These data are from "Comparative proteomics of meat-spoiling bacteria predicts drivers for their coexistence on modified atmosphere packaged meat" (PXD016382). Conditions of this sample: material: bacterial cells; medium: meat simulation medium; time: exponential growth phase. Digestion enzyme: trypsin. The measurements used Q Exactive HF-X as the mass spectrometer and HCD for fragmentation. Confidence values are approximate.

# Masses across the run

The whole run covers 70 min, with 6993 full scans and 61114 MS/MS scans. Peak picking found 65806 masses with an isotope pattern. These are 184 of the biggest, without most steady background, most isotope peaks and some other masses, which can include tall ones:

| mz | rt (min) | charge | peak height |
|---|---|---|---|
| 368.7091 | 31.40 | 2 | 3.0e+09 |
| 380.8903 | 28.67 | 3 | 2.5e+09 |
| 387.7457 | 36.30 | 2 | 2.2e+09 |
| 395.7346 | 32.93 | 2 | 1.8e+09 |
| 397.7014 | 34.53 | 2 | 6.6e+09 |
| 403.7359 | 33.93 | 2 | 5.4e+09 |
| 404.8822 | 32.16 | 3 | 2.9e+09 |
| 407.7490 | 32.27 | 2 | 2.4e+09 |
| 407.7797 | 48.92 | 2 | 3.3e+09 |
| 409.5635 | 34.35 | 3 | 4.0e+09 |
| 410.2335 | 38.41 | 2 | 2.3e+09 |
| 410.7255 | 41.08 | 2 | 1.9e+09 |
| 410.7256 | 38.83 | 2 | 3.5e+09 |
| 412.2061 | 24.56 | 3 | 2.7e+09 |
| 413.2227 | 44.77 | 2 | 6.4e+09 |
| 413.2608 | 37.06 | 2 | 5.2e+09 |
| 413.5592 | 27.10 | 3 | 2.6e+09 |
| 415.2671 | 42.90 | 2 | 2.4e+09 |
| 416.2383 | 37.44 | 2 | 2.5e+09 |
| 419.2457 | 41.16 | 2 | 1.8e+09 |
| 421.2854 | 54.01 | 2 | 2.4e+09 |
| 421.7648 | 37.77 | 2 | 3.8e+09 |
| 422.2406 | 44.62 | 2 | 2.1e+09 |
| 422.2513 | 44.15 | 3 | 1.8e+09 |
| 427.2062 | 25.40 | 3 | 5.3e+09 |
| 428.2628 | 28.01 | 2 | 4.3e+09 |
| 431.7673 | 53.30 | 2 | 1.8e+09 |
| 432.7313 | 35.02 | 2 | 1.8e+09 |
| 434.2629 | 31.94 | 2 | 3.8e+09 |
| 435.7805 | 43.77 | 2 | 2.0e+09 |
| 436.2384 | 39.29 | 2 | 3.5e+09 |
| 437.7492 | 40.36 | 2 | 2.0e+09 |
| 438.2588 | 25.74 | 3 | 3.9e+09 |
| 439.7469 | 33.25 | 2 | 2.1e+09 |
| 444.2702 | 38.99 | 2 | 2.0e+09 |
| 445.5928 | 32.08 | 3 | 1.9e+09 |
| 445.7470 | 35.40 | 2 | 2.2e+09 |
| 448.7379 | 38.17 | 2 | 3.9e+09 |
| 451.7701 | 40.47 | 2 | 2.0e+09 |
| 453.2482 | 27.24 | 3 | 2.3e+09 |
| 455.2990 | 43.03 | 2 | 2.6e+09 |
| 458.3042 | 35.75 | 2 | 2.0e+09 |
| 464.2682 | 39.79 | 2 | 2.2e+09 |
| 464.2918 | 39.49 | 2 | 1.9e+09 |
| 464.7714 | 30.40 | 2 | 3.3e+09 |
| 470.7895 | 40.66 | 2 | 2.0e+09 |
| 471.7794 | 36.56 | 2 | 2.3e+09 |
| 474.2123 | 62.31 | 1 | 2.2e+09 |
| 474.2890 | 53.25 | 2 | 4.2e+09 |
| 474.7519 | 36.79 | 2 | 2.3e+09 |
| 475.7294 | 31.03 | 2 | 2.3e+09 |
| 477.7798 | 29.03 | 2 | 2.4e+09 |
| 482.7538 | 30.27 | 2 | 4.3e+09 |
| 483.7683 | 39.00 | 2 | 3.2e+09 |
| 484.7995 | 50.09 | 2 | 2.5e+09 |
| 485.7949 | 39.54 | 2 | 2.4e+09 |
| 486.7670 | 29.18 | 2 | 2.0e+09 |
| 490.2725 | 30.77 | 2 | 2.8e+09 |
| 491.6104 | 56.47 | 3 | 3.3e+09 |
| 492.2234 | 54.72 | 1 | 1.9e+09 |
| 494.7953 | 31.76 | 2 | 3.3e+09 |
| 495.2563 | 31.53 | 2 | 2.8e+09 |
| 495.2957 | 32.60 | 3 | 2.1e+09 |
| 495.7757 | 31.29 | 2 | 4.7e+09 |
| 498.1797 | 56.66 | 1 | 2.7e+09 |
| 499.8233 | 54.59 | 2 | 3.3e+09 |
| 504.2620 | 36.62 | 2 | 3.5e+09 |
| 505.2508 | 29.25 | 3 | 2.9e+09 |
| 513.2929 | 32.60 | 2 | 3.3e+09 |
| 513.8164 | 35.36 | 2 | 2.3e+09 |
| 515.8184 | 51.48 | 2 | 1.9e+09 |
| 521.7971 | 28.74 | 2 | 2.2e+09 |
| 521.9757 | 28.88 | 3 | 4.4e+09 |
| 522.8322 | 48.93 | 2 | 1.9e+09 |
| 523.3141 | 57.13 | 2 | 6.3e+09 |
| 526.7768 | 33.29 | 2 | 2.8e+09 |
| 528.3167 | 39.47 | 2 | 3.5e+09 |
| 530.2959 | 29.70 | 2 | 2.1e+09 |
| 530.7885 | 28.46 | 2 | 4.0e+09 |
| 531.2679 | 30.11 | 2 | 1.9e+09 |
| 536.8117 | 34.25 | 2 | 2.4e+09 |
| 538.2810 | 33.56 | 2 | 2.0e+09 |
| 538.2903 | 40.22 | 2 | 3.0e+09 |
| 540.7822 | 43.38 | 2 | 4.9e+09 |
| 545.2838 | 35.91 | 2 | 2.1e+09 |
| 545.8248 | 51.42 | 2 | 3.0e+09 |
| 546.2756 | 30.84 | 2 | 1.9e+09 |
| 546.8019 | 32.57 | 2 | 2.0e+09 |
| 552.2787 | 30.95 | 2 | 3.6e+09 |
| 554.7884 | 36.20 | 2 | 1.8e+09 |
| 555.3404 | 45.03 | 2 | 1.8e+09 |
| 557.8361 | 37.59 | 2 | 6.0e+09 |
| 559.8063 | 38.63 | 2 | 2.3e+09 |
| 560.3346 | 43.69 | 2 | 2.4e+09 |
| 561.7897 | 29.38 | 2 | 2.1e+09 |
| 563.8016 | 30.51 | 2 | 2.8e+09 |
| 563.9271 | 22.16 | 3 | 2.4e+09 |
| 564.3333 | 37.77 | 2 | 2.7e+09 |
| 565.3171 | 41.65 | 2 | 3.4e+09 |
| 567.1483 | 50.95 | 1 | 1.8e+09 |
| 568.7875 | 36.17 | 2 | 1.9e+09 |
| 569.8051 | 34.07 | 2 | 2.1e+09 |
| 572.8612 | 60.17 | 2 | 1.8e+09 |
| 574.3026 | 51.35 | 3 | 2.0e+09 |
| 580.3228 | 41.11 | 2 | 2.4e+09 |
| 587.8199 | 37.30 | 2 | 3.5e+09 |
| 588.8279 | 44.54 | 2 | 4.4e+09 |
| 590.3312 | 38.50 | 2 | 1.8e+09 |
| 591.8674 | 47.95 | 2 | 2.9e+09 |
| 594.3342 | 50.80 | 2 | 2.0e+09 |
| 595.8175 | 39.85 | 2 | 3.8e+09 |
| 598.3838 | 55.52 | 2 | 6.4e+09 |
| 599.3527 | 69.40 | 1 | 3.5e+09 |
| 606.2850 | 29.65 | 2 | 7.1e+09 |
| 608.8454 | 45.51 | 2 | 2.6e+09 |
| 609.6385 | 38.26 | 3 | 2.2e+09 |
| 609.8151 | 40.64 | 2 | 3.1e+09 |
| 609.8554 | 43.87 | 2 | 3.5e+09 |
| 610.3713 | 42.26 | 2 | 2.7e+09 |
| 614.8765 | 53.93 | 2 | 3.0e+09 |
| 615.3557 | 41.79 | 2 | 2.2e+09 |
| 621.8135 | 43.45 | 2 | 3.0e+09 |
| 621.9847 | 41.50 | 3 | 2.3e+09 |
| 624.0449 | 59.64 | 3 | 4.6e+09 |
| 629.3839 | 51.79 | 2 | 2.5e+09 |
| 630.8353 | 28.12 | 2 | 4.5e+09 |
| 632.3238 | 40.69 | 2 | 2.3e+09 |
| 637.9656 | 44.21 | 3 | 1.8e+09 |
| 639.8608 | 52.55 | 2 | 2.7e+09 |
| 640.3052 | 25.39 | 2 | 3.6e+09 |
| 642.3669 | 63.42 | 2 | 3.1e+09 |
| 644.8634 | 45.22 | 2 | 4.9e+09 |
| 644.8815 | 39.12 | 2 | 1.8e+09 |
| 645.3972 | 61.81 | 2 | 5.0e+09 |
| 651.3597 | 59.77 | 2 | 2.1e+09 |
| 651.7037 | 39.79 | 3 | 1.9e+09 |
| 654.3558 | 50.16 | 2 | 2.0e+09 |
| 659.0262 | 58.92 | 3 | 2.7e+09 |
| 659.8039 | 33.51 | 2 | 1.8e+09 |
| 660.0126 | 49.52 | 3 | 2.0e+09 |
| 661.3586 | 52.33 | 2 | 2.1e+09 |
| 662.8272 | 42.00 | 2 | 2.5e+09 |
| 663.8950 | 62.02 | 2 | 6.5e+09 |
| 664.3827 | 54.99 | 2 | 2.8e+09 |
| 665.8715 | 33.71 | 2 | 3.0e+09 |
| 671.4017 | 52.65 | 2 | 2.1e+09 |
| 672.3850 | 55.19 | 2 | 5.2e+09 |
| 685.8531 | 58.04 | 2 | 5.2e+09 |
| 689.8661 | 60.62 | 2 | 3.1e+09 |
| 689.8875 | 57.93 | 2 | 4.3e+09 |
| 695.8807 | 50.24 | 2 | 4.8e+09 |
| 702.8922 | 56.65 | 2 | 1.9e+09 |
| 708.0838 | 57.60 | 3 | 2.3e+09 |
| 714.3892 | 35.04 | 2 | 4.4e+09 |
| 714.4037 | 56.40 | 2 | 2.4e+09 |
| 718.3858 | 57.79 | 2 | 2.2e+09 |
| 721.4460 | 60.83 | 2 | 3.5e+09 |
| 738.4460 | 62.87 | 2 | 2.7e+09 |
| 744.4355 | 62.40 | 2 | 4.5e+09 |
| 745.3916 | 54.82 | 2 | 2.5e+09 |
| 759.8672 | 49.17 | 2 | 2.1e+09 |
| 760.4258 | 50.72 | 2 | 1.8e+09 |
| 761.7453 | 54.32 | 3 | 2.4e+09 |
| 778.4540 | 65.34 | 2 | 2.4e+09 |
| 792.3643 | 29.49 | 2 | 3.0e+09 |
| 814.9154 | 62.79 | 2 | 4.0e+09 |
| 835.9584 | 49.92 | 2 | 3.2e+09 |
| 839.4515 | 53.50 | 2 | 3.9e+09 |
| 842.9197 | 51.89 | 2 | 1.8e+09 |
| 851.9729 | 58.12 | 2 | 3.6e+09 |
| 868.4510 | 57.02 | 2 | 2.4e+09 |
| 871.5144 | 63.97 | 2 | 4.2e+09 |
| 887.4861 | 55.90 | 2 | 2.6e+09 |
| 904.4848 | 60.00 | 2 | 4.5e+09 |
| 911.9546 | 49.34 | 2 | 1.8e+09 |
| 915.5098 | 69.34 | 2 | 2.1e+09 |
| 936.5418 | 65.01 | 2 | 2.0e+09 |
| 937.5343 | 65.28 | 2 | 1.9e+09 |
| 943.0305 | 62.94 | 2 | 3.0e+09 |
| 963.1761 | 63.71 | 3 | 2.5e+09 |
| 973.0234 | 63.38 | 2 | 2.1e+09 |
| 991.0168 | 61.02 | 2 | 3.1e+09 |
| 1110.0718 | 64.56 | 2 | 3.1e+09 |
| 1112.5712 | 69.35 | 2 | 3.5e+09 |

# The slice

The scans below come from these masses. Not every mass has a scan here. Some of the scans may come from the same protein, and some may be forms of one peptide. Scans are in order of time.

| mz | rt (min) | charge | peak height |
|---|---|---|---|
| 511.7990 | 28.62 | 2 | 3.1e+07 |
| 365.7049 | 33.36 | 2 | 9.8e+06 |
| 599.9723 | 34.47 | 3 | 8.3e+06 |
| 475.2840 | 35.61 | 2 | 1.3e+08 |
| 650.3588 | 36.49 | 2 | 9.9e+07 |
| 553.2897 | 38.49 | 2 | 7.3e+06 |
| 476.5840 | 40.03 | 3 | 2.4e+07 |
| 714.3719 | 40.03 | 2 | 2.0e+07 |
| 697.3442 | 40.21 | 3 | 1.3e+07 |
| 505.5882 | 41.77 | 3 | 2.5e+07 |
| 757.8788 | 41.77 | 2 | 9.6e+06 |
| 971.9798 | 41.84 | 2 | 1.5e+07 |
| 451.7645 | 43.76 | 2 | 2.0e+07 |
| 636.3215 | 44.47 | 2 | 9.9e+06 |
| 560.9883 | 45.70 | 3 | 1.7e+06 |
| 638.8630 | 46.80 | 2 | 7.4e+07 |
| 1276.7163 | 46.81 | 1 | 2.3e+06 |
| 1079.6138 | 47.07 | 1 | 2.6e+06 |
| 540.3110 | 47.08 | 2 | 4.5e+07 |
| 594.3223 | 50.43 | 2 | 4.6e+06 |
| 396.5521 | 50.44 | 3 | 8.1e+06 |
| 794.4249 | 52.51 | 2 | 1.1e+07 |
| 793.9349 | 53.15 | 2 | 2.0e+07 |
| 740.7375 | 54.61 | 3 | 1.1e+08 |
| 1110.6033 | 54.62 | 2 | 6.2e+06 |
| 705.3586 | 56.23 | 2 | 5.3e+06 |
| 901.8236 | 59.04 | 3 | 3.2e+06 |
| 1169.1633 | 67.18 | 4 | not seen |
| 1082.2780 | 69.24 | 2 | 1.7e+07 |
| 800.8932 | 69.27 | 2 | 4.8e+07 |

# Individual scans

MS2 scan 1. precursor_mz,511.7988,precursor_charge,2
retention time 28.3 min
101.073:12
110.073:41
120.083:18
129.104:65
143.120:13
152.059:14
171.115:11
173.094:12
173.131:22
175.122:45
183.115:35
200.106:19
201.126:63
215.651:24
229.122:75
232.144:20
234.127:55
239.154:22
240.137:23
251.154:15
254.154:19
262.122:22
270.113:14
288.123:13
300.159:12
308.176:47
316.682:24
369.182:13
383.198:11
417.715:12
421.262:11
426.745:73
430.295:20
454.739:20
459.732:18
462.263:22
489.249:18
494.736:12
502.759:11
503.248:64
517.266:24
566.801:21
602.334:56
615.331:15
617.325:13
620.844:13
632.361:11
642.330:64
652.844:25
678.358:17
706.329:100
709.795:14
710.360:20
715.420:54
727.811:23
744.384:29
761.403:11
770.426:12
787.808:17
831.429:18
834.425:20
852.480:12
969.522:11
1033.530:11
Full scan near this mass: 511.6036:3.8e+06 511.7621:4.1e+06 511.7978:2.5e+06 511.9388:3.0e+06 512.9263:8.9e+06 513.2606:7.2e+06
Assignments: 101.073 [Imm-Q]; 110.073 [Imm-H]; 143.120 [a2]; 171.115 [b2]; 175.122 [y1]; 232.144 [y2]; 308.176 [b3]; 421.262 [b4]; 426.745 [y7²⁺]; 462.263 [y8²⁺]; 489.249 [y4]; 602.334 [y5]; 715.420 [y6]; 852.480 [y7]
Interpretation: VAHLIQEGR
Chance of being right: 99%
Source protein: HAD family phosphatase (CKN69_11885, A0A2R8A176)

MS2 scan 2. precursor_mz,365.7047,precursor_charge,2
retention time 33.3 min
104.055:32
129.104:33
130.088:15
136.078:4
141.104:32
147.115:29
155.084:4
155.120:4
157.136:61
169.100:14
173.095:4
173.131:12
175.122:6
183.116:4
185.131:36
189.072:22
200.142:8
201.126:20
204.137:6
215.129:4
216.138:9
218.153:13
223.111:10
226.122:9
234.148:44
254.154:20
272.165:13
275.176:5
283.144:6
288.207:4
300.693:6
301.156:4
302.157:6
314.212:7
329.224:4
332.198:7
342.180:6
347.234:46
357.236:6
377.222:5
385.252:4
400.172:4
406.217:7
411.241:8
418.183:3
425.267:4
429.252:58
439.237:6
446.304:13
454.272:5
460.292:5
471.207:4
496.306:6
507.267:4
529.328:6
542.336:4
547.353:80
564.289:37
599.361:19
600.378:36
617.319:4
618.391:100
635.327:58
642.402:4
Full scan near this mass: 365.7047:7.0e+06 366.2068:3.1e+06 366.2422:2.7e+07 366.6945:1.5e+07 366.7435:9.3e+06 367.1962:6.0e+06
Assignments: 104.055 [Imm-M]; 129.104 [y1-H2O]; 130.088 [y1-NH3]; 147.115 [y1]; 204.137 [y2]; 275.176 [y3]; 332.198 [y4]; 599.361 [y6]
Interpretation: MPK(+42.01)GAGK
Chance of being right: 45%
Alternatives: (+42.01)-MPKGAGK (prob. 40%); something else (prob. 15%)
Source protein: SsrA-binding protein (smpB, A0A1D2LX10, Brochothrix thermosphacta)

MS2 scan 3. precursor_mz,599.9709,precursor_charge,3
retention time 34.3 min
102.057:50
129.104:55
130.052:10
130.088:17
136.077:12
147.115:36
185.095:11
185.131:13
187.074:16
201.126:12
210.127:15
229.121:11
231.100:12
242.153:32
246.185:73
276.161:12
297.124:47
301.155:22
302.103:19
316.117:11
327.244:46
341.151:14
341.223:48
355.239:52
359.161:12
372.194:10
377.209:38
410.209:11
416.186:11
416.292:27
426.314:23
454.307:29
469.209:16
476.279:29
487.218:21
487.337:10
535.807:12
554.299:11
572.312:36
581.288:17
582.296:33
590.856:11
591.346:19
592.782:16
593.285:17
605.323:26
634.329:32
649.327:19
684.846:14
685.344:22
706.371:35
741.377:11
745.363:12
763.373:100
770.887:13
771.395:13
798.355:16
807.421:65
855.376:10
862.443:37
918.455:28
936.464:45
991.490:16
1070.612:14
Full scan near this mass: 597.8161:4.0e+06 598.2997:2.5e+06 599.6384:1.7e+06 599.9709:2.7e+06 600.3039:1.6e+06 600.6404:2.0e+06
Assignments: 102.057 [Imm-E]; 129.104 [y1-H2O]; 130.088 [y1-NH3]; 147.115 [y1]; 276.161 [y2]; 316.117 [internal GEE]; 377.209 [y3]; 476.279 [y4]; 605.323 [y5]; 634.329 [b6]; 706.371 [y6]; 745.363 [b7-H2O]; 763.373 [b7]; 807.421 [y7]; 862.443 [b8]; 918.455 [y8-H2O]; 936.464 [y8]; 991.490 [b9]
Interpretation: KAFTGEEVETTEVTEK
Chance of being right: 99%
Source protein: Signal recognition particle receptor FtsY (ftsY, A0A4R9CH62)

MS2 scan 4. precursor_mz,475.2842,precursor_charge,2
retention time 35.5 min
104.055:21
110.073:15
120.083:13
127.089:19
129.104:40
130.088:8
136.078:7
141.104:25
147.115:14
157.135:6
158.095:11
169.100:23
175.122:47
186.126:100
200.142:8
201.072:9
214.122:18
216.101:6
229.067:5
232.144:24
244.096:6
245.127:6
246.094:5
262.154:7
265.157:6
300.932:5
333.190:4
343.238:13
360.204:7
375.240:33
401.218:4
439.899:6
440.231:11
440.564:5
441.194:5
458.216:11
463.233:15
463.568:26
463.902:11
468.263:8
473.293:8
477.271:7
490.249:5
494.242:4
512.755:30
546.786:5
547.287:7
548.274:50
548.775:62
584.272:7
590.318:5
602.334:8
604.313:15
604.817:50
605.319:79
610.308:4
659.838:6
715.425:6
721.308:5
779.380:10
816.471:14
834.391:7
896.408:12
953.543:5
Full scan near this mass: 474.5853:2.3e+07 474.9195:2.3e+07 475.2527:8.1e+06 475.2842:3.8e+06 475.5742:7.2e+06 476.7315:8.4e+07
Assignments: 110.073 [Imm-H]; 130.088 [y1-NH3]; 147.115 [y1]; 216.101 [a2]; 244.096 [b2]; 343.238 [y3]; 494.242 [b4]
Interpretation: NELHIPVK
Chance of being right: 90%
Source protein: Signal recognition particle receptor FtsY (ftsY, A0A4R9CH62)

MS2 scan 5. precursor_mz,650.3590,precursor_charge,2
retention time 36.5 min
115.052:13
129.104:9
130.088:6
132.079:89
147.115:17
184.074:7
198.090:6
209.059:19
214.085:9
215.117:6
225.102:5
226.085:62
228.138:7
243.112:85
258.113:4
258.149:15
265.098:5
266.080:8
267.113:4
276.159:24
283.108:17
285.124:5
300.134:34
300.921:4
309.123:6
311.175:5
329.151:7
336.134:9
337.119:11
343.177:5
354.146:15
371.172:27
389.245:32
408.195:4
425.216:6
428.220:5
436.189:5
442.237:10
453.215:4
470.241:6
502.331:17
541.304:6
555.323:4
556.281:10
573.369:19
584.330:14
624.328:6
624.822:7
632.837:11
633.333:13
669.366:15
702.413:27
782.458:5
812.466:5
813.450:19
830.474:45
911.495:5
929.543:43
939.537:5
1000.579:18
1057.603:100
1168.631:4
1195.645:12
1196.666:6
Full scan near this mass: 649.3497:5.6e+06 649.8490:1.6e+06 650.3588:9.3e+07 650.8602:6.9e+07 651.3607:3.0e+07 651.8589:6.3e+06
Assignments: 129.104 [y1-H2O]; 130.088 [y1-NH3]; 147.115 [y1]; 215.117 [a2]; 225.102 [b2-H2O]; 226.085 [b2-NH3]; 228.138 [internal VQ]; 243.112 [b2]; 258.113 [internal QE]; 258.149 [y2-H2O]; 276.159 [y2]; 283.108 [b3-NH3]; 300.134 [b3]; 329.151 [internal QEA]; 343.177 [a4]; 354.146 [b4-NH3]; 371.172 [b4]; 389.245 [y3]; 428.220 [internal AVQE]; 442.237 [internal QEAI]; 453.215 [b5-NH3]; 470.241 [b5]; 502.331 [y4]; 573.369 [y5]; 584.330 [y11-H2O²⁺]; 702.413 [y6]; 812.466 [y7-H2O]; 813.450 [y7-NH3]; 830.474 [y7]; 929.543 [y8]; 1000.579 [y9]; 1057.603 [y10]; 1168.631 [y11-NH3]
Interpretation: NQGAVQEAIIEK
Chance of being right: 99%
Source protein: Signal recognition particle receptor FtsY (ftsY, A0A4R9CH62)

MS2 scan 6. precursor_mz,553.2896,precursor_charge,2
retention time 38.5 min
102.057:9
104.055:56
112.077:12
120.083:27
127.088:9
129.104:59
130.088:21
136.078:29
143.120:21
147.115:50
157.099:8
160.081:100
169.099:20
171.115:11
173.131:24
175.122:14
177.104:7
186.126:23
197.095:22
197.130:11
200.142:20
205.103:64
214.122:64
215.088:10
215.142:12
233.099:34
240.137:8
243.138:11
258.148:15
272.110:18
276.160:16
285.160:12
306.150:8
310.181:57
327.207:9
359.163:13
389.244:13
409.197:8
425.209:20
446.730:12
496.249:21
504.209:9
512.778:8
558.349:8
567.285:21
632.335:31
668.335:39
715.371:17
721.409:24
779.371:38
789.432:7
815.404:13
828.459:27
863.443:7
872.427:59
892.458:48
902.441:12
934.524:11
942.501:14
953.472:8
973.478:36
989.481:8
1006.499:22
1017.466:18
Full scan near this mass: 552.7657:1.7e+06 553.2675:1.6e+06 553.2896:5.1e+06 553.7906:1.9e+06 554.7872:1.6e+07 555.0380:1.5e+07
Assignments: 102.057 [Imm-E]; 104.055 [Imm-M]; 129.104 [y1-H2O]; 130.088 [y1-NH3]; 147.115 [y1]; 186.126 [a2]; 197.095 [b2-NH3]; 214.122 [b2]; 258.148 [y2-H2O]; 276.160 [y2]; 310.181 [b3-NH3]; 327.207 [b3]; 389.244 [y3]; 446.730 [y7²⁺]; 632.335 [y5]; 715.371 [y6-CH4SO]; 779.371 [y6]; 828.459 [y7-CH4SO]; 892.458 [y7]; 942.501 [y8-CH4SO]; 989.481 [y8-NH3]; 1006.499 [y8]
Interpretation: VNLM(+15.99)NELEK
Chance of being right: 99%
Source protein: Signal recognition particle receptor FtsY (ftsY, A0A4R9CH62)

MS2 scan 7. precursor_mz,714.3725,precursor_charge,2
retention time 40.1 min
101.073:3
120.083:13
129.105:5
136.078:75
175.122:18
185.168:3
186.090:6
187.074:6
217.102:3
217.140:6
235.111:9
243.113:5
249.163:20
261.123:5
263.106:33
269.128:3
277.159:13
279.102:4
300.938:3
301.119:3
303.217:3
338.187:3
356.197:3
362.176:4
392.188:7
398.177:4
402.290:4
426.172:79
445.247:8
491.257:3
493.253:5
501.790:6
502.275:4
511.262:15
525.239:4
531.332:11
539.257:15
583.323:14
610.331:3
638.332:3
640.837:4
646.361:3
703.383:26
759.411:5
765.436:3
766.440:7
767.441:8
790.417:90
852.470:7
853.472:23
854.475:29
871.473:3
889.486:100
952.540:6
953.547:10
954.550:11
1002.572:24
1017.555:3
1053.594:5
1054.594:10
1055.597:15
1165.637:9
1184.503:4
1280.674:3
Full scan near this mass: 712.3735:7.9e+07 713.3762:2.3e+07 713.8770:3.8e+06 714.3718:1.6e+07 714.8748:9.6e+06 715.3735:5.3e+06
Assignments: 120.083 [Imm-F]; 136.078 [Imm-Y]; 175.122 [y1]; 235.111 [a2]; 249.163 [internal YI-CO]; 263.106 [b2]; 277.159 [internal YI]; 279.102 [internal DY]; 303.217 [y2]; 392.188 [internal DYI]; 398.177 [a3]; 402.290 [y3]; 426.172 [b3]; 445.247 [y8²⁺]; 491.257 [internal DYIV]; 501.790 [y9²⁺]; 511.262 [a4]; 531.332 [y4]; 539.257 [b4]; 583.323 [y10²⁺]; 610.331 [a5]; 638.332 [b5]; 640.837 [y11²⁺]; 646.361 [y5]; 703.383 [y6]; 790.417 [y7]; 871.473 [y8-H2O]; 889.486 [y8]; 1002.572 [y9]; 1165.637 [y10]; 1280.674 [y11]
Interpretation: FDYIVSGDEVKR
Chance of being right: 99%
Source protein: HAD family phosphatase (CKN69_11885, A0A2R8A176)

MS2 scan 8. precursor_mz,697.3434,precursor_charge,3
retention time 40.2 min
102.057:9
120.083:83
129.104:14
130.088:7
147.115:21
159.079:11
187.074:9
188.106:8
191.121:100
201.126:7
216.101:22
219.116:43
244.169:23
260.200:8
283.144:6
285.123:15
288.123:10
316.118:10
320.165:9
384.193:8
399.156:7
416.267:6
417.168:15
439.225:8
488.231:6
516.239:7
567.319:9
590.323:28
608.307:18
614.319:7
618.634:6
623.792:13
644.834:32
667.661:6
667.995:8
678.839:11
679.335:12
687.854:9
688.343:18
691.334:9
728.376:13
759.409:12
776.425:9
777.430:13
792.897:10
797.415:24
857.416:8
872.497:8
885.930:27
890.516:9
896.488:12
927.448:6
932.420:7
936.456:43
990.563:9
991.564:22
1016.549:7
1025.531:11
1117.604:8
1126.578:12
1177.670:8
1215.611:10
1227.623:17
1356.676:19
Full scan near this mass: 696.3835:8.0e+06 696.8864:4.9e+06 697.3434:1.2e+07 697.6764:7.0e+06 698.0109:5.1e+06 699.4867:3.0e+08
Assignments: 102.057 [Imm-E]; 120.083 [Imm-F]; 129.104 [y1-H2O]; 130.088 [y1-NH3]; 147.115 [y1]; 159.079 [internal TG]; 187.074 [internal GE]; 191.121 [a2]; 201.126 [internal VT]; 219.116 [b2]; 288.123 [internal TGE]; 316.118 [internal GEE]; 320.165 [b3]; 417.168 [internal TGEE]; 439.225 [y3]; 567.319 [y4]; 614.319 [y10²⁺]; 678.839 [y11²⁺]; 679.335 [y5-NH3]; 691.334 [precursor-H2O³⁺]; 728.376 [y12²⁺]; 792.897 [y13²⁺]; 797.415 [y6]; 857.416 [y14²⁺]; 885.930 [y15²⁺]; 896.488 [y7]; 927.448 [y16-H2O²⁺]; 936.456 [y16²⁺]; 1025.531 [y8]; 1126.578 [y9]; 1227.623 [y10]; 1356.676 [y11]
Interpretation: AFTGEEVETTEVTEKYEK
Chance of being right: 99%
Source protein: Signal recognition particle receptor FtsY (ftsY, A0A4R9CH62)

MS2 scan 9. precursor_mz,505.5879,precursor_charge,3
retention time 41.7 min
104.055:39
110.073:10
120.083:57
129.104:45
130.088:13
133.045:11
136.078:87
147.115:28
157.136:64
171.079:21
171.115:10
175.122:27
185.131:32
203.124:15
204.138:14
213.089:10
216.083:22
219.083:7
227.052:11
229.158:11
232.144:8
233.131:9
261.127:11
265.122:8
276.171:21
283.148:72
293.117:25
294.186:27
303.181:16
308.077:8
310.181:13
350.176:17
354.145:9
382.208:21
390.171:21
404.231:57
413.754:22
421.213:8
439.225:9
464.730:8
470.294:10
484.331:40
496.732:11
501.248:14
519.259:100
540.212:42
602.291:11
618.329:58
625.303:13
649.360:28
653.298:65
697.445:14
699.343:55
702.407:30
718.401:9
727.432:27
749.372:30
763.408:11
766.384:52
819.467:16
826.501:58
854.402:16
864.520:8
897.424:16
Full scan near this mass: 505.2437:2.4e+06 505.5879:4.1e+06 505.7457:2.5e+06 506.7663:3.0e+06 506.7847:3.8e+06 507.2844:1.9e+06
Assignments: 104.055 [Imm-M]; 110.073 [Imm-H]; 175.122 [y1]; 232.144 [y2]; 303.181 [y3]; 354.145 [b3]; 404.231 [y4]; 501.248 [y5-H2O]; 519.259 [y5]; 540.212 [b5]; 618.329 [y6]; 625.303 [a6]; 653.298 [b6]; 749.372 [y7]; 766.384 [b7]; 897.424 [b8]
Interpretation: SEHADILMVDTAGR
Chance of being right: 99%
Source protein: Signal recognition particle receptor FtsY (ftsY, A0A4R9CH62)

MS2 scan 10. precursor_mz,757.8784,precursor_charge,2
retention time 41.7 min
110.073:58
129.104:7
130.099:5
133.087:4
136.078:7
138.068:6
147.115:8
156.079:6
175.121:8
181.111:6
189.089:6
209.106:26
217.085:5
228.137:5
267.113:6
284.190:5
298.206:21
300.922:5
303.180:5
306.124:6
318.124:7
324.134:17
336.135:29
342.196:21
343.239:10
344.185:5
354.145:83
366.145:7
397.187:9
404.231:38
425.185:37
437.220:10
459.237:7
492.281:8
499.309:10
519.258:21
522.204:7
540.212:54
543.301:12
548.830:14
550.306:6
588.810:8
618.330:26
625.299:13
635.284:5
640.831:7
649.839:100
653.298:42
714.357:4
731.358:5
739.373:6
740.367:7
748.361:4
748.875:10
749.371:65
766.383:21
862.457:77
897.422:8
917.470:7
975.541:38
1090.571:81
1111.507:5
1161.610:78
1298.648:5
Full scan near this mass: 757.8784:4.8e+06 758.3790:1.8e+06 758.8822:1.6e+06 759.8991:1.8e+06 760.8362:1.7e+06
The same neutral mass as scan 9, at another charge and at about the same time. Shared peaks include scan 9's b7, b8, y1, y3, y4, y5, y6 and y7.
Assignments: 110.073 [Imm-H]; 175.121 [y1]; 181.111 [internal HA-CO]; 189.089 [a2]; 209.106 [internal HA]; 217.085 [b2]; 267.113 [internal EH]; 303.180 [y3]; 324.134 [internal HAD]; 336.135 [b3-H2O]; 354.145 [b3]; 397.187 [a4]; 404.231 [y4]; 425.185 [b4]; 437.220 [internal HADI]; 519.258 [y5]; 522.204 [b5-H2O]; 540.212 [b5]; 618.330 [y6]; 625.299 [a6]; 635.284 [b6-H2O]; 640.831 [y12-H2O²⁺]; 649.839 [y12²⁺]; 653.298 [b6]; 714.357 [y13²⁺]; 731.358 [y7-H2O]; 748.875 [precursor-H2O²⁺]; 749.371 [y7]; 766.383 [b7]; 862.457 [y8]; 897.422 [b8]; 975.541 [y9]; 1090.571 [y10]; 1161.610 [y11]
Interpretation: SEHADILMVDTAGR
Chance of being right: 99%
Source protein: Signal recognition particle receptor FtsY (ftsY, A0A4R9CH62)

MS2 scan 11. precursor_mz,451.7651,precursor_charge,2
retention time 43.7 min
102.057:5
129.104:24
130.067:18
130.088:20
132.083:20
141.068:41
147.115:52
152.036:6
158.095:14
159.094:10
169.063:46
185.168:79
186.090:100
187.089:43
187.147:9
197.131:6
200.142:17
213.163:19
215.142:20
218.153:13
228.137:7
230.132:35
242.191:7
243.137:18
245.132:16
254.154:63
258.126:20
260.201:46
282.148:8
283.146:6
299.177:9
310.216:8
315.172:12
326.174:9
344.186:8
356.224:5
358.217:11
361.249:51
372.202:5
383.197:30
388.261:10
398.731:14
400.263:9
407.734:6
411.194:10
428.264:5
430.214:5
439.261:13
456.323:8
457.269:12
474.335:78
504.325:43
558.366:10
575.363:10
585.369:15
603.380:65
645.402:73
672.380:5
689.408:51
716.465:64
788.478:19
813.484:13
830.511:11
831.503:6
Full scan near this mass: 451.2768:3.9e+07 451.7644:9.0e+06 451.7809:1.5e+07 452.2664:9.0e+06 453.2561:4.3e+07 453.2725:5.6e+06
Assignments: 129.104 [y1-H2O]; 130.088 [y1-NH3]; 147.115 [y1]; 159.094 [Imm-W]; 200.142 [y2-H2O]; 218.153 [y2]; 230.132 [a2]; 258.126 [b2]; 388.261 [y4]; 407.734 [y8-NH3²⁺]; 558.366 [y6]; 645.402 [y7]
Interpretation: AWSGLGIAK
Chance of being right: 99%
Source protein: HAD family phosphatase (CKN69_11885, A0A2R8A176)

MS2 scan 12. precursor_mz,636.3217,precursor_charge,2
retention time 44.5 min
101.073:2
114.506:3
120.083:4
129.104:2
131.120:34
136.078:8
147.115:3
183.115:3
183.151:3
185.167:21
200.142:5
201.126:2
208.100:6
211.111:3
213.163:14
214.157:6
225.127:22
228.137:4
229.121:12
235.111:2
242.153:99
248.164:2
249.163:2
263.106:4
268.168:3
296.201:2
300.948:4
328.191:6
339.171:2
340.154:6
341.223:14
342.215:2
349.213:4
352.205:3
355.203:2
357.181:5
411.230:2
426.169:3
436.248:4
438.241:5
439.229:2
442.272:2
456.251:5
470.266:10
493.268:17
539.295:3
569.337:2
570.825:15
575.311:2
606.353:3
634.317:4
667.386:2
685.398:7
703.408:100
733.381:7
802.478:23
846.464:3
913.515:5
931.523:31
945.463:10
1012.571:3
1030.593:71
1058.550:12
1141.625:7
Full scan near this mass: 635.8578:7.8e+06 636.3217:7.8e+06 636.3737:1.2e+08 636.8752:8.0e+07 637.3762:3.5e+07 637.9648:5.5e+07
Against scan 7, this peptide measures about 156.10 Da lighter. Shared peaks include that scan's b2 and b3. Moved by the same mass: scan 7's y2 to 147.115 (y1 here), y7 to 634.317 (y6 here), y8 to 733.381 (y7 here), y9 to 846.464 (y8 here).
Assignments: 120.083 [Imm-F]; 129.104 [y1-H2O]; 136.078 [Imm-Y]; 147.115 [y1]; 235.111 [a2]; 263.106 [b2]; 426.169 [b3]; 634.317 [y6]; 733.381 [y7]; 846.464 [y8]
Interpretation: FDYIVSGDEVK
Chance of being right: 90%
Source protein: HAD family phosphatase (CKN69_11885, A0A2R8A176)
Probable second peptide in the scan: IQVEVPIGSTTK/2 at m/z 636.37, with 242.153 [b2]; 248.164 [y2]; 341.223 [b3]; 349.213 [y3]; 436.248 [y4]; 470.266 [b4]; 493.268 [y5]; 569.337 [b5]; 606.353 [y6]; 703.408 [y7]; 802.478 [y8]; 931.523 [y9]; 1030.593 [y10]

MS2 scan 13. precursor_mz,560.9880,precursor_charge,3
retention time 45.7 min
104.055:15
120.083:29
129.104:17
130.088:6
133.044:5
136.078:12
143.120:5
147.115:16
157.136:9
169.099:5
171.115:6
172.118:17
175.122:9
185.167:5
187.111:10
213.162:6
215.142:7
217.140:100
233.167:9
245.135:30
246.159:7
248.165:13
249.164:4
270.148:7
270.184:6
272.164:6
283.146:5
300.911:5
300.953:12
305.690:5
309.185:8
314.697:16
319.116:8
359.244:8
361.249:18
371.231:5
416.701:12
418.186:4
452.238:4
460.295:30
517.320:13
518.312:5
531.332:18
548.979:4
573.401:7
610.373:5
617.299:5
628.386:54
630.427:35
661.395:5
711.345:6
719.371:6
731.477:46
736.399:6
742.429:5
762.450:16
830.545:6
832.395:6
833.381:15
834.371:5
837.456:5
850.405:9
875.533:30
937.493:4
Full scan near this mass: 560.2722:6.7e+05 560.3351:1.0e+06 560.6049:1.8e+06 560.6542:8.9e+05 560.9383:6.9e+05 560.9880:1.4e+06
Assignments: 120.083 [Imm-F]; 129.104 [y1-H2O]; 130.088 [y1-NH3]; 147.115 [y1]; 248.165 [y2]; 270.184 [internal GLV]; 272.164 [internal TGL]; 361.249 [y3]; 371.231 [internal VTGL]; 416.701 [b7-H2O²⁺]; 573.401 [y5]; 617.299 [b5-NH3]; 630.427 [y6]; 731.477 [y7]; 830.545 [y8]; 832.395 [b7-H2O]; 833.381 [b7-NH3]; 850.405 [b7]
Interpretation: QFKETTDVTGLVLTK selected as M+1
Chance of being right: 99%
Source protein: Signal recognition particle receptor FtsY (ftsY, A0A4R9CH62)

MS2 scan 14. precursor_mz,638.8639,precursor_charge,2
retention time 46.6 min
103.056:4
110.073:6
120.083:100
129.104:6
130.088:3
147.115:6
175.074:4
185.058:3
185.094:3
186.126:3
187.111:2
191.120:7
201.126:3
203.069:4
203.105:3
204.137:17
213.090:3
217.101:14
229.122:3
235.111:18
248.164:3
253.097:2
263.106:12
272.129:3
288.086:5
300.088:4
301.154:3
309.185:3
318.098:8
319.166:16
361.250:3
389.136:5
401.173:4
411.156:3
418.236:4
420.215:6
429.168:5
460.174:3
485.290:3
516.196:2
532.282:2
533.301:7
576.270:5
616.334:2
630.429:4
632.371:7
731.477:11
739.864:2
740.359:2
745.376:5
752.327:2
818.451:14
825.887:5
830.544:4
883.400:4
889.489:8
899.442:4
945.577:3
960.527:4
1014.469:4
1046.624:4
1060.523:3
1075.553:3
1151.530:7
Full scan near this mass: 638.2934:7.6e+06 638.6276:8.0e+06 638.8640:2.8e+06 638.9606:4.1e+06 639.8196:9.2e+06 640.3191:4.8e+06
Assignments: 129.104 [y1-H2O]; 130.088 [y1-NH3]; 147.115 [y1]; 203.105 [a2]; 213.090 [b2-H2O]; 248.164 [y2]; 361.250 [y3]; 429.168 [b4-H2O]; 630.429 [y6]; 731.477 [y7]; 830.544 [y8]; 945.577 [y9]; 1046.624 [y10]
Interpretation: ETTDVTGLVLTK
Chance of being right: 90%
Source protein: Signal recognition particle receptor FtsY (ftsY, A0A4R9CH62)
Probable second peptide in the scan: AFDSIEMPVNR/2 at m/z 639.82, with 485.290 [y4]; 616.334 [y5]; 745.376 [y6]; 1060.523 [y9]

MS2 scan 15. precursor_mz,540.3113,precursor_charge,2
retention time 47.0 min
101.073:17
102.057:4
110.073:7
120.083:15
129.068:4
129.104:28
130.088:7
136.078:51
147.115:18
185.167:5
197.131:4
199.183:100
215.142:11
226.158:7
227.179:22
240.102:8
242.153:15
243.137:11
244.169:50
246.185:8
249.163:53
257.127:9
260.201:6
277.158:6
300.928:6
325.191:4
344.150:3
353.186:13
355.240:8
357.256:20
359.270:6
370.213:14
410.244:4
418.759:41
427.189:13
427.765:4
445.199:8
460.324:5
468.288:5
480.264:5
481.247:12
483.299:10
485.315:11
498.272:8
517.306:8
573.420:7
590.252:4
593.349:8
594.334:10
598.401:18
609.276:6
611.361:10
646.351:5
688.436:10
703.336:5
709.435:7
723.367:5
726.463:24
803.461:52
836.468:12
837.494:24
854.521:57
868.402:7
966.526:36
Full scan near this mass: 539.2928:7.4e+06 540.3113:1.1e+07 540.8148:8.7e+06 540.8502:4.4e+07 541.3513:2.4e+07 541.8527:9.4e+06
Assignments: 129.104 [y1-H2O]; 130.088 [y1-NH3]; 136.078 [Imm-Y]; 147.115 [y1]; 246.185 [y2]; 249.163 [a2]; 277.158 [b2]; 344.150 [internal DDL]; 359.270 [y3]; 445.199 [internal DDLT]; 460.324 [y4]; 688.436 [y6]; 703.336 [b6-H2O]; 803.461 [y7]; 966.526 [y8]
Interpretation: IYDDLTIVK
Chance of being right: 99%
Source protein: HAD family phosphatase (CKN69_11885, A0A2R8A176)
Probable second peptide in the scan: LIQQLQLPK/2 at m/z 540.85, with 227.179 [b2]; 244.169 [y2]; 355.240 [b3]; 357.256 [y3]; 483.299 [b4]; 485.315 [y4]; 598.401 [y5]; 726.463 [y6]; 854.521 [y7]

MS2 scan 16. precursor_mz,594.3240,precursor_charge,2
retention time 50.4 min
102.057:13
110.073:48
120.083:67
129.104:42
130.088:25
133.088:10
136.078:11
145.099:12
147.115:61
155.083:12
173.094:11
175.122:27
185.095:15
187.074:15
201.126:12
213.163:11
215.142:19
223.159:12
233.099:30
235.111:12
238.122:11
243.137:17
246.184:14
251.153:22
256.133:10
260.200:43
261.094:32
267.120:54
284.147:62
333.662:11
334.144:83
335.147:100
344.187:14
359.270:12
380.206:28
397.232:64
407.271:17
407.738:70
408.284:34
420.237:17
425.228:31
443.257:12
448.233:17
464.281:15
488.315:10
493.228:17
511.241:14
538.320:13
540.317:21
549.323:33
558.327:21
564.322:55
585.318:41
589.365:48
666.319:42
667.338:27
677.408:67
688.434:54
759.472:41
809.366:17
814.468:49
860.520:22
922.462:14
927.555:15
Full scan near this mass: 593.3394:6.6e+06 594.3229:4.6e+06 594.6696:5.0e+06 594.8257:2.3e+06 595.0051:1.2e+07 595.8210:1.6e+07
Assignments: 102.057 [a1]; 110.073 [Imm-H]; 120.083 [Imm-F]; 175.122 [y1]; 233.099 [a2]; 261.094 [b2]; 407.738 [y6²⁺]; 464.281 [y7²⁺]; 493.228 [b4-H2O]; 511.241 [b4]; 564.322 [y4]; 585.318 [precursor-H2O²⁺]; 677.408 [y5]; 814.468 [y6]; 927.555 [y7]
Interpretation: EMIHLFIER
Chance of being right: 99%
Source protein: HAD family phosphatase (CKN69_11885, A0A2R8A176)

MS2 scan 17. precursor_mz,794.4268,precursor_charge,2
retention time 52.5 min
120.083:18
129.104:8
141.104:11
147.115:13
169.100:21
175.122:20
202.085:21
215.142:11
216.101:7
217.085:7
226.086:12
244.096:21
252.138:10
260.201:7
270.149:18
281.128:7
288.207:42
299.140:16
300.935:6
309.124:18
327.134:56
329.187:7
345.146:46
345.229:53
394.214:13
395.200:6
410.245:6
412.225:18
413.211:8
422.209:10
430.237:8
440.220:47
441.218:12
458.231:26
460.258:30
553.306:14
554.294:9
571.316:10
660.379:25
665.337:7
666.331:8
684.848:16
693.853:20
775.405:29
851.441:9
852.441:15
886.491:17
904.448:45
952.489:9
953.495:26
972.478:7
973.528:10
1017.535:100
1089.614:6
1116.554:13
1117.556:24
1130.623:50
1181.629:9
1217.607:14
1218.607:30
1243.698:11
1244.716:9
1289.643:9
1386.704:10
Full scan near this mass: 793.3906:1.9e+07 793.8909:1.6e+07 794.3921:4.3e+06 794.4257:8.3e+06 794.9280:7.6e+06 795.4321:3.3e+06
Assignments: 175.122 [y1]; 215.142 [internal TL]; 216.101 [a2]; 226.086 [b2-H2O]; 244.096 [b2]; 288.207 [y2]; 327.134 [b3-H2O]; 329.187 [internal NTL]; 345.146 [b3]; 345.229 [y3]; 430.237 [a4]; 440.220 [b4-H2O]; 458.231 [b4]; 460.258 [y4]; 553.306 [b5-H2O]; 554.294 [b5-NH3]; 571.316 [b5]; 660.379 [y6]; 775.405 [y7]; 904.448 [y8]; 1017.535 [y9]; 1130.623 [y10]; 1243.698 [y11]
Interpretation: ENTLILEDSIN(+0.98)GIR
Chance of being right: 99%
Source protein: HAD family phosphatase (CKN69_11885, A0A2R8A176)

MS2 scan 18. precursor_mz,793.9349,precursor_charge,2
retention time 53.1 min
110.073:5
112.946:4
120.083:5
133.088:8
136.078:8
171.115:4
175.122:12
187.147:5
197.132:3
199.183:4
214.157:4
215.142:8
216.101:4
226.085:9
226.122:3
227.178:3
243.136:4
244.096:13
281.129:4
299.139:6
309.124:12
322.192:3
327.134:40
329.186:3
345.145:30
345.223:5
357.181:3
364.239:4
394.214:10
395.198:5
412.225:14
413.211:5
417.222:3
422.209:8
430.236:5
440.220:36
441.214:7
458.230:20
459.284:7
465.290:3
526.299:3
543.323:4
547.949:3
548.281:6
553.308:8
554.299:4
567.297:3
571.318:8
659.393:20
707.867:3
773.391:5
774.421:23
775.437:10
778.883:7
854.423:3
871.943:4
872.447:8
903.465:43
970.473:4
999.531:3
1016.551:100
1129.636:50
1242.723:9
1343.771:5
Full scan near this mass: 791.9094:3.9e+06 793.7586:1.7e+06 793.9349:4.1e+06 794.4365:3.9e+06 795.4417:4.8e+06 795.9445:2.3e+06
Compared with scan 17, this peptide measures about 0.98 Da lighter. Recurring here: scan 17's b2, b3, b4, b5 and y1. Moved by the same mass: scan 17's y6 to 659.393, y7 to 774.421, y8 to 903.465, y9 to 1016.551, y10 to 1129.636.
Assignments: 171.115 [internal GI]; 175.122 [y1]; 187.147 [internal TL-CO]; 197.132 [internal TL-H2O]; 199.183 [internal LI-CO]; 215.142 [internal TL]; 216.101 [a2]; 226.085 [b2-H2O]; 227.178 [internal LI]; 243.136 [internal LE]; 244.096 [b2]; 327.134 [b3-H2O]; 329.186 [internal NTL]; 345.145 [b3]; 430.236 [a4]; 440.220 [b4-H2O]; 458.230 [b4]; 543.323 [a5]; 553.308 [b5-H2O]; 571.318 [b5]; 659.393 [y6]; 774.421 [y7]; 903.465 [y8]; 999.531 [y9-NH3]; 1016.551 [y9]; 1129.636 [y10]; 1242.723 [y11]; 1343.771 [y12]
Interpretation: ENTLILEDSINGIR
Chance of being right: 99%
Source protein: HAD family phosphatase (CKN69_11885, A0A2R8A176)

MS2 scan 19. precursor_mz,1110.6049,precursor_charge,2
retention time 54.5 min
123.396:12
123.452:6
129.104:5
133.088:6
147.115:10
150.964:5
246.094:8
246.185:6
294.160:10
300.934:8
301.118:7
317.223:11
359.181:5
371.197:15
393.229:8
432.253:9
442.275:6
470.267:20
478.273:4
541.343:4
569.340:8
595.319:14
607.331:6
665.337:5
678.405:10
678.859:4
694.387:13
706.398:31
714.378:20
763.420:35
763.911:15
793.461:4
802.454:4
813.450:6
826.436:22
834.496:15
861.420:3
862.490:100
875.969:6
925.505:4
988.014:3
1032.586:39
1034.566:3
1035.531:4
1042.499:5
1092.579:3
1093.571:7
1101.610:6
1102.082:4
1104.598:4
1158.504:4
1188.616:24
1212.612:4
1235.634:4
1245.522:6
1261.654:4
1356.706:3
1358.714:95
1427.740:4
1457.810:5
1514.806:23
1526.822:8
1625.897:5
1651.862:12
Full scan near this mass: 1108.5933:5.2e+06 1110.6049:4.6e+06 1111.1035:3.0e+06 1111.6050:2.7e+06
Assignments: 129.104 [a2]; 147.115 [y1]; 246.185 [y2]; 294.160 [internal VHG]; 317.223 [y3]; 371.197 [b4]; 393.229 [internal VVHG]; 432.253 [y4]; 442.275 [a5]; 470.267 [b5]; 541.343 [a6]; 569.340 [b6]; 595.319 [y5]; 678.405 [a7]; 678.859 [b15²⁺]; 694.387 [y6]; 706.398 [b7]; 714.378 [b16²⁺]; 763.420 [b8]; 763.911 [b17²⁺]; 793.461 [y7]; 813.450 [b18²⁺]; 826.436 [y17²⁺]; 834.496 [a9]; 862.490 [b9]; 875.969 [y18²⁺]; 925.505 [y19²⁺]; 988.014 [b21²⁺]; 1032.586 [y10]; 1102.082 [precursor-NH3²⁺]; 1188.616 [b13]; 1261.654 [y13]; 1356.706 [b15]; 1358.714 [y14]; 1427.740 [b16]; 1514.806 [y16]; 1526.822 [b17]; 1625.897 [b18]; 1651.862 [y17]
Interpretation: VGVDVVHGVPGGDPAAVVYDAVK
Chance of being right: 99%
Source protein: Signal recognition particle receptor FtsY (ftsY, A0A4R9CH62)

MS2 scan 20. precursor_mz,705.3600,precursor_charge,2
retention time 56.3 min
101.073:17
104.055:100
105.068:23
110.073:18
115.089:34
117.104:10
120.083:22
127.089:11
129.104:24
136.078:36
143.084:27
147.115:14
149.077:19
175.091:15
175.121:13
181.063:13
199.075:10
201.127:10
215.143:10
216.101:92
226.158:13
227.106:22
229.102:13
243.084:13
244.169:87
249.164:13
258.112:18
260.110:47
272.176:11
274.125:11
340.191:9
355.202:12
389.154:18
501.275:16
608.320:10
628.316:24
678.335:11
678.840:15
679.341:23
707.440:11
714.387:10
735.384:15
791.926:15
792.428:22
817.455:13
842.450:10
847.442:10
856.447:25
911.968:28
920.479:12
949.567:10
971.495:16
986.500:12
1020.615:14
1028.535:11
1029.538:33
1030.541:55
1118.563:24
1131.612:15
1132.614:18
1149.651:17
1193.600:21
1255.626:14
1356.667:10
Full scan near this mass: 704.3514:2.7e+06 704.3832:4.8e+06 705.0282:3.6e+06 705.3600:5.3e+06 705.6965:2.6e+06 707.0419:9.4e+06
Assignments: no assignments
Interpretation: unknown

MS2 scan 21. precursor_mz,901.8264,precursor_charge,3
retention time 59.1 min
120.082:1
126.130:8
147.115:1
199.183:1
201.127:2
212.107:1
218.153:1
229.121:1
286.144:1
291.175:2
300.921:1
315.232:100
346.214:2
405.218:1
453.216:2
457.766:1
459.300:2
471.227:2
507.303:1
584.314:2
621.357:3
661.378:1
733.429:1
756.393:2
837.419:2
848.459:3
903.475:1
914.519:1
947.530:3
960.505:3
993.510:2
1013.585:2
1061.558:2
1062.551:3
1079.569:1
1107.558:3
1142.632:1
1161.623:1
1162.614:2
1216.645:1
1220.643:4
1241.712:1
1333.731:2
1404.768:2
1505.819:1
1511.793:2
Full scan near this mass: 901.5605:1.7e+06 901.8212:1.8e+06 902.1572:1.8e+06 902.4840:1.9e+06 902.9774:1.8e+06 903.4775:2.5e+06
Assignments: 147.115 [y1]; 201.127 [a2]; 218.153 [y2]; 229.121 [b2]; 346.214 [y3]; 459.300 [y4]; 621.357 [b12²⁺]; 661.378 [y6]; 903.475 [y8]; 960.505 [y9]; 1061.558 [y10]; 1142.632 [b11]; 1162.614 [y11]; 1241.712 [b12]
Interpretation: EVPGAPHEVLLVLDATTGQNAMIQAK selected as M+1
Chance of being right: 90%
Source protein: Signal recognition particle receptor FtsY (ftsY, A0A4R9CH62)

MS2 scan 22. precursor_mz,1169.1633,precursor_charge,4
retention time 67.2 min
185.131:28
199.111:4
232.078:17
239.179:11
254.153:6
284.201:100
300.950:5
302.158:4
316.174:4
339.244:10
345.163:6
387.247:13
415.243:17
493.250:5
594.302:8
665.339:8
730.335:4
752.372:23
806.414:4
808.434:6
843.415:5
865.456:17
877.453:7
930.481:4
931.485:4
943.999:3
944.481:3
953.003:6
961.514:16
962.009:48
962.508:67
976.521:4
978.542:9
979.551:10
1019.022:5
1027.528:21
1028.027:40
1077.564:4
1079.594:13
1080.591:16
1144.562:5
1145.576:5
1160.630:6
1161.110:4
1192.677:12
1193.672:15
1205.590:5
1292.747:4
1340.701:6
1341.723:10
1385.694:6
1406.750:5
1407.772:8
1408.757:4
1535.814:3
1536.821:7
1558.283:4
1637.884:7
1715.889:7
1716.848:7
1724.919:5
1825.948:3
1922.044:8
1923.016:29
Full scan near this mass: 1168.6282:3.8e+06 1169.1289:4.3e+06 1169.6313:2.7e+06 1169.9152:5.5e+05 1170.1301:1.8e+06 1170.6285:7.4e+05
Assignments: no assignments
Interpretation: not identified

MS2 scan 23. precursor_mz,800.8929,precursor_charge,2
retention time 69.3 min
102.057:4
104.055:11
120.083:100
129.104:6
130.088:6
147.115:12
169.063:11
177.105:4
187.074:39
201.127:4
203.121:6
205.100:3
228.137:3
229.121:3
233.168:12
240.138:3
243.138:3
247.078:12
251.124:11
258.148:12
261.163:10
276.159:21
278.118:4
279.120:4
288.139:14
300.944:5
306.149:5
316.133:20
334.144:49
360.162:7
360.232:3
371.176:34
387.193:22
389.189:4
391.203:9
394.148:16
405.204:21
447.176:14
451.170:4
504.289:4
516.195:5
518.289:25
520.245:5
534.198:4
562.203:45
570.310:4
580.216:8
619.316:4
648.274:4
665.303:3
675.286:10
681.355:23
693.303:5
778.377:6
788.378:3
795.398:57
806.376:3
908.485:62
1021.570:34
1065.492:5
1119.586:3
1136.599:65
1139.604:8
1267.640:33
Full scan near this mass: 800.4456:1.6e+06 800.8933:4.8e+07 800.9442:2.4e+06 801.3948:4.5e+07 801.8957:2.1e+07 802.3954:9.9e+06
Assignments: 102.057 [a1]; 104.055 [Imm-M]; 120.083 [Imm-F]; 129.104 [y1-H2O]; 130.088 [y1-NH3]; 147.115 [y1]; 169.063 [b2-H2O]; 177.105 [internal GF-CO]; 187.074 [b2]; 201.127 [internal DL-CO]; 205.100 [internal GF]; 228.137 [internal LN]; 229.121 [internal DL]; 243.138 [internal LE]; 247.078 [internal MD]; 251.124 [internal FM-CO]; 258.148 [y2-H2O]; 276.159 [y2]; 278.118 [internal NY]; 279.120 [internal FM]; 306.149 [a3]; 316.133 [b3-H2O]; 334.144 [b3]; 360.162 [internal MDL]; 387.193 [y3-H2O]; 391.203 [internal LNY]; 394.148 [internal FMD]; 405.204 [y3]; 447.176 [b4-H2O]; 451.170 [internal GFMD]; 504.289 [internal LLNY]; 518.289 [y4]; 520.245 [internal NYLE]; 562.203 [b5-H2O]; 580.216 [b5]; 665.303 [a6]; 675.286 [b6-H2O]; 681.355 [y5]; 693.303 [b6]; 778.377 [y6-NH3]; 788.378 [b7-H2O]; 795.398 [y6]; 908.485 [y7]; 1021.570 [y8]; 1065.492 [b9-H2O]; 1136.599 [y9]; 1267.640 [y10]
Interpretation: EGFMDLLNYLEEK
Chance of being right: 99%
Source protein: HAD family phosphatase (CKN69_11885, A0A2R8A176)

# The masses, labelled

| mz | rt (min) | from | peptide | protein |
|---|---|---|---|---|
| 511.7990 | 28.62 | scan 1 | VAHLIQEGR | HAD family phosphatase (A0A2R8A176) |
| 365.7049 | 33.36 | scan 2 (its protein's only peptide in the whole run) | MPK(+42.01)GAGK (site uncertain) | smpB (rests on one peptide) |
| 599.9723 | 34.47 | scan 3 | KAFTGEEVETTEVTEK | ftsY |
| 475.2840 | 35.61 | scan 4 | NELHIPVK | ftsY |
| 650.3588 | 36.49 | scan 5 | NQGAVQEAIIEK | ftsY |
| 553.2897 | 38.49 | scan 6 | VNLM(+15.99)NELEK | ftsY |
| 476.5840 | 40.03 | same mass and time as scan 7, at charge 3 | FDYIVSGDEVKR | HAD family phosphatase (A0A2R8A176) |
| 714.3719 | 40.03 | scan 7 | FDYIVSGDEVKR | HAD family phosphatase (A0A2R8A176) |
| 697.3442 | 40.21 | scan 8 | AFTGEEVETTEVTEKYEK | ftsY |
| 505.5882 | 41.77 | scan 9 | SEHADILMVDTAGR | ftsY |
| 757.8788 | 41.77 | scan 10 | SEHADILMVDTAGR | ftsY |
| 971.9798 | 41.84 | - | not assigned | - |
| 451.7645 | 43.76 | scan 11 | AWSGLGIAK | HAD family phosphatase (A0A2R8A176) |
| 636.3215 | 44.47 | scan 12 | FDYIVSGDEVK | HAD family phosphatase (A0A2R8A176) |
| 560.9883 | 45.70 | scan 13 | QFKETTDVTGLVLTK selected as M+1 | ftsY |
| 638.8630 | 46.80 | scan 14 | ETTDVTGLVLTK | ftsY |
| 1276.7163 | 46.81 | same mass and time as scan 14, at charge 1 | ETTDVTGLVLTK | ftsY |
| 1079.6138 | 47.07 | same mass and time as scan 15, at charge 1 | IYDDLTIVK | HAD family phosphatase (A0A2R8A176) |
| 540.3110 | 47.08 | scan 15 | IYDDLTIVK | HAD family phosphatase (A0A2R8A176) |
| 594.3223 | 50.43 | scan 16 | EMIHLFIER | HAD family phosphatase (A0A2R8A176) |
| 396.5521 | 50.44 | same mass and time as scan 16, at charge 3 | EMIHLFIER | HAD family phosphatase (A0A2R8A176) |
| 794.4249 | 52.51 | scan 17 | ENTLILEDSIN(+0.98)GIR | HAD family phosphatase (A0A2R8A176) |
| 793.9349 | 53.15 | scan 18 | ENTLILEDSINGIR | HAD family phosphatase (A0A2R8A176) |
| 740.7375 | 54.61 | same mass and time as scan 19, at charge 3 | VGVDVVHGVPGGDPAAVVYDAVK | ftsY |
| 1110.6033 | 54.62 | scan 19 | VGVDVVHGVPGGDPAAVVYDAVK | ftsY |
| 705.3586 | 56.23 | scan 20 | not assigned | - |
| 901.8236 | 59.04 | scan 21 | EVPGAPHEVLLVLDATTGQNAMIQAK selected as M+1 | ftsY |
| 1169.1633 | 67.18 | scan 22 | not assigned | - |
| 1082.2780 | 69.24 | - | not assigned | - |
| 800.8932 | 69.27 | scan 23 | EGFMDLLNYLEEK | HAD family phosphatase (A0A2R8A176) |

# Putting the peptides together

- Scans 1, 7, 11, 12, 15, 16, 17, 18 and 23: 8 peptides of HAD family phosphatase (CKN69_11885, A0A2R8A176). These scans cover residues 67-75, 91-103, 116-124, 131-142, 153-175 and 204-212 of its 221 residues.
- Scans 3, 4, 5, 6, 8, 9, 10, 13, 14, 19 and 21: 10 peptides of Signal recognition particle receptor FtsY (ftsY, A0A4R9CH62). These scans cover residues 9-27, 90-101, 177-199, 203-216, 221-229, 237-277 and 292-299 of its 333 residues.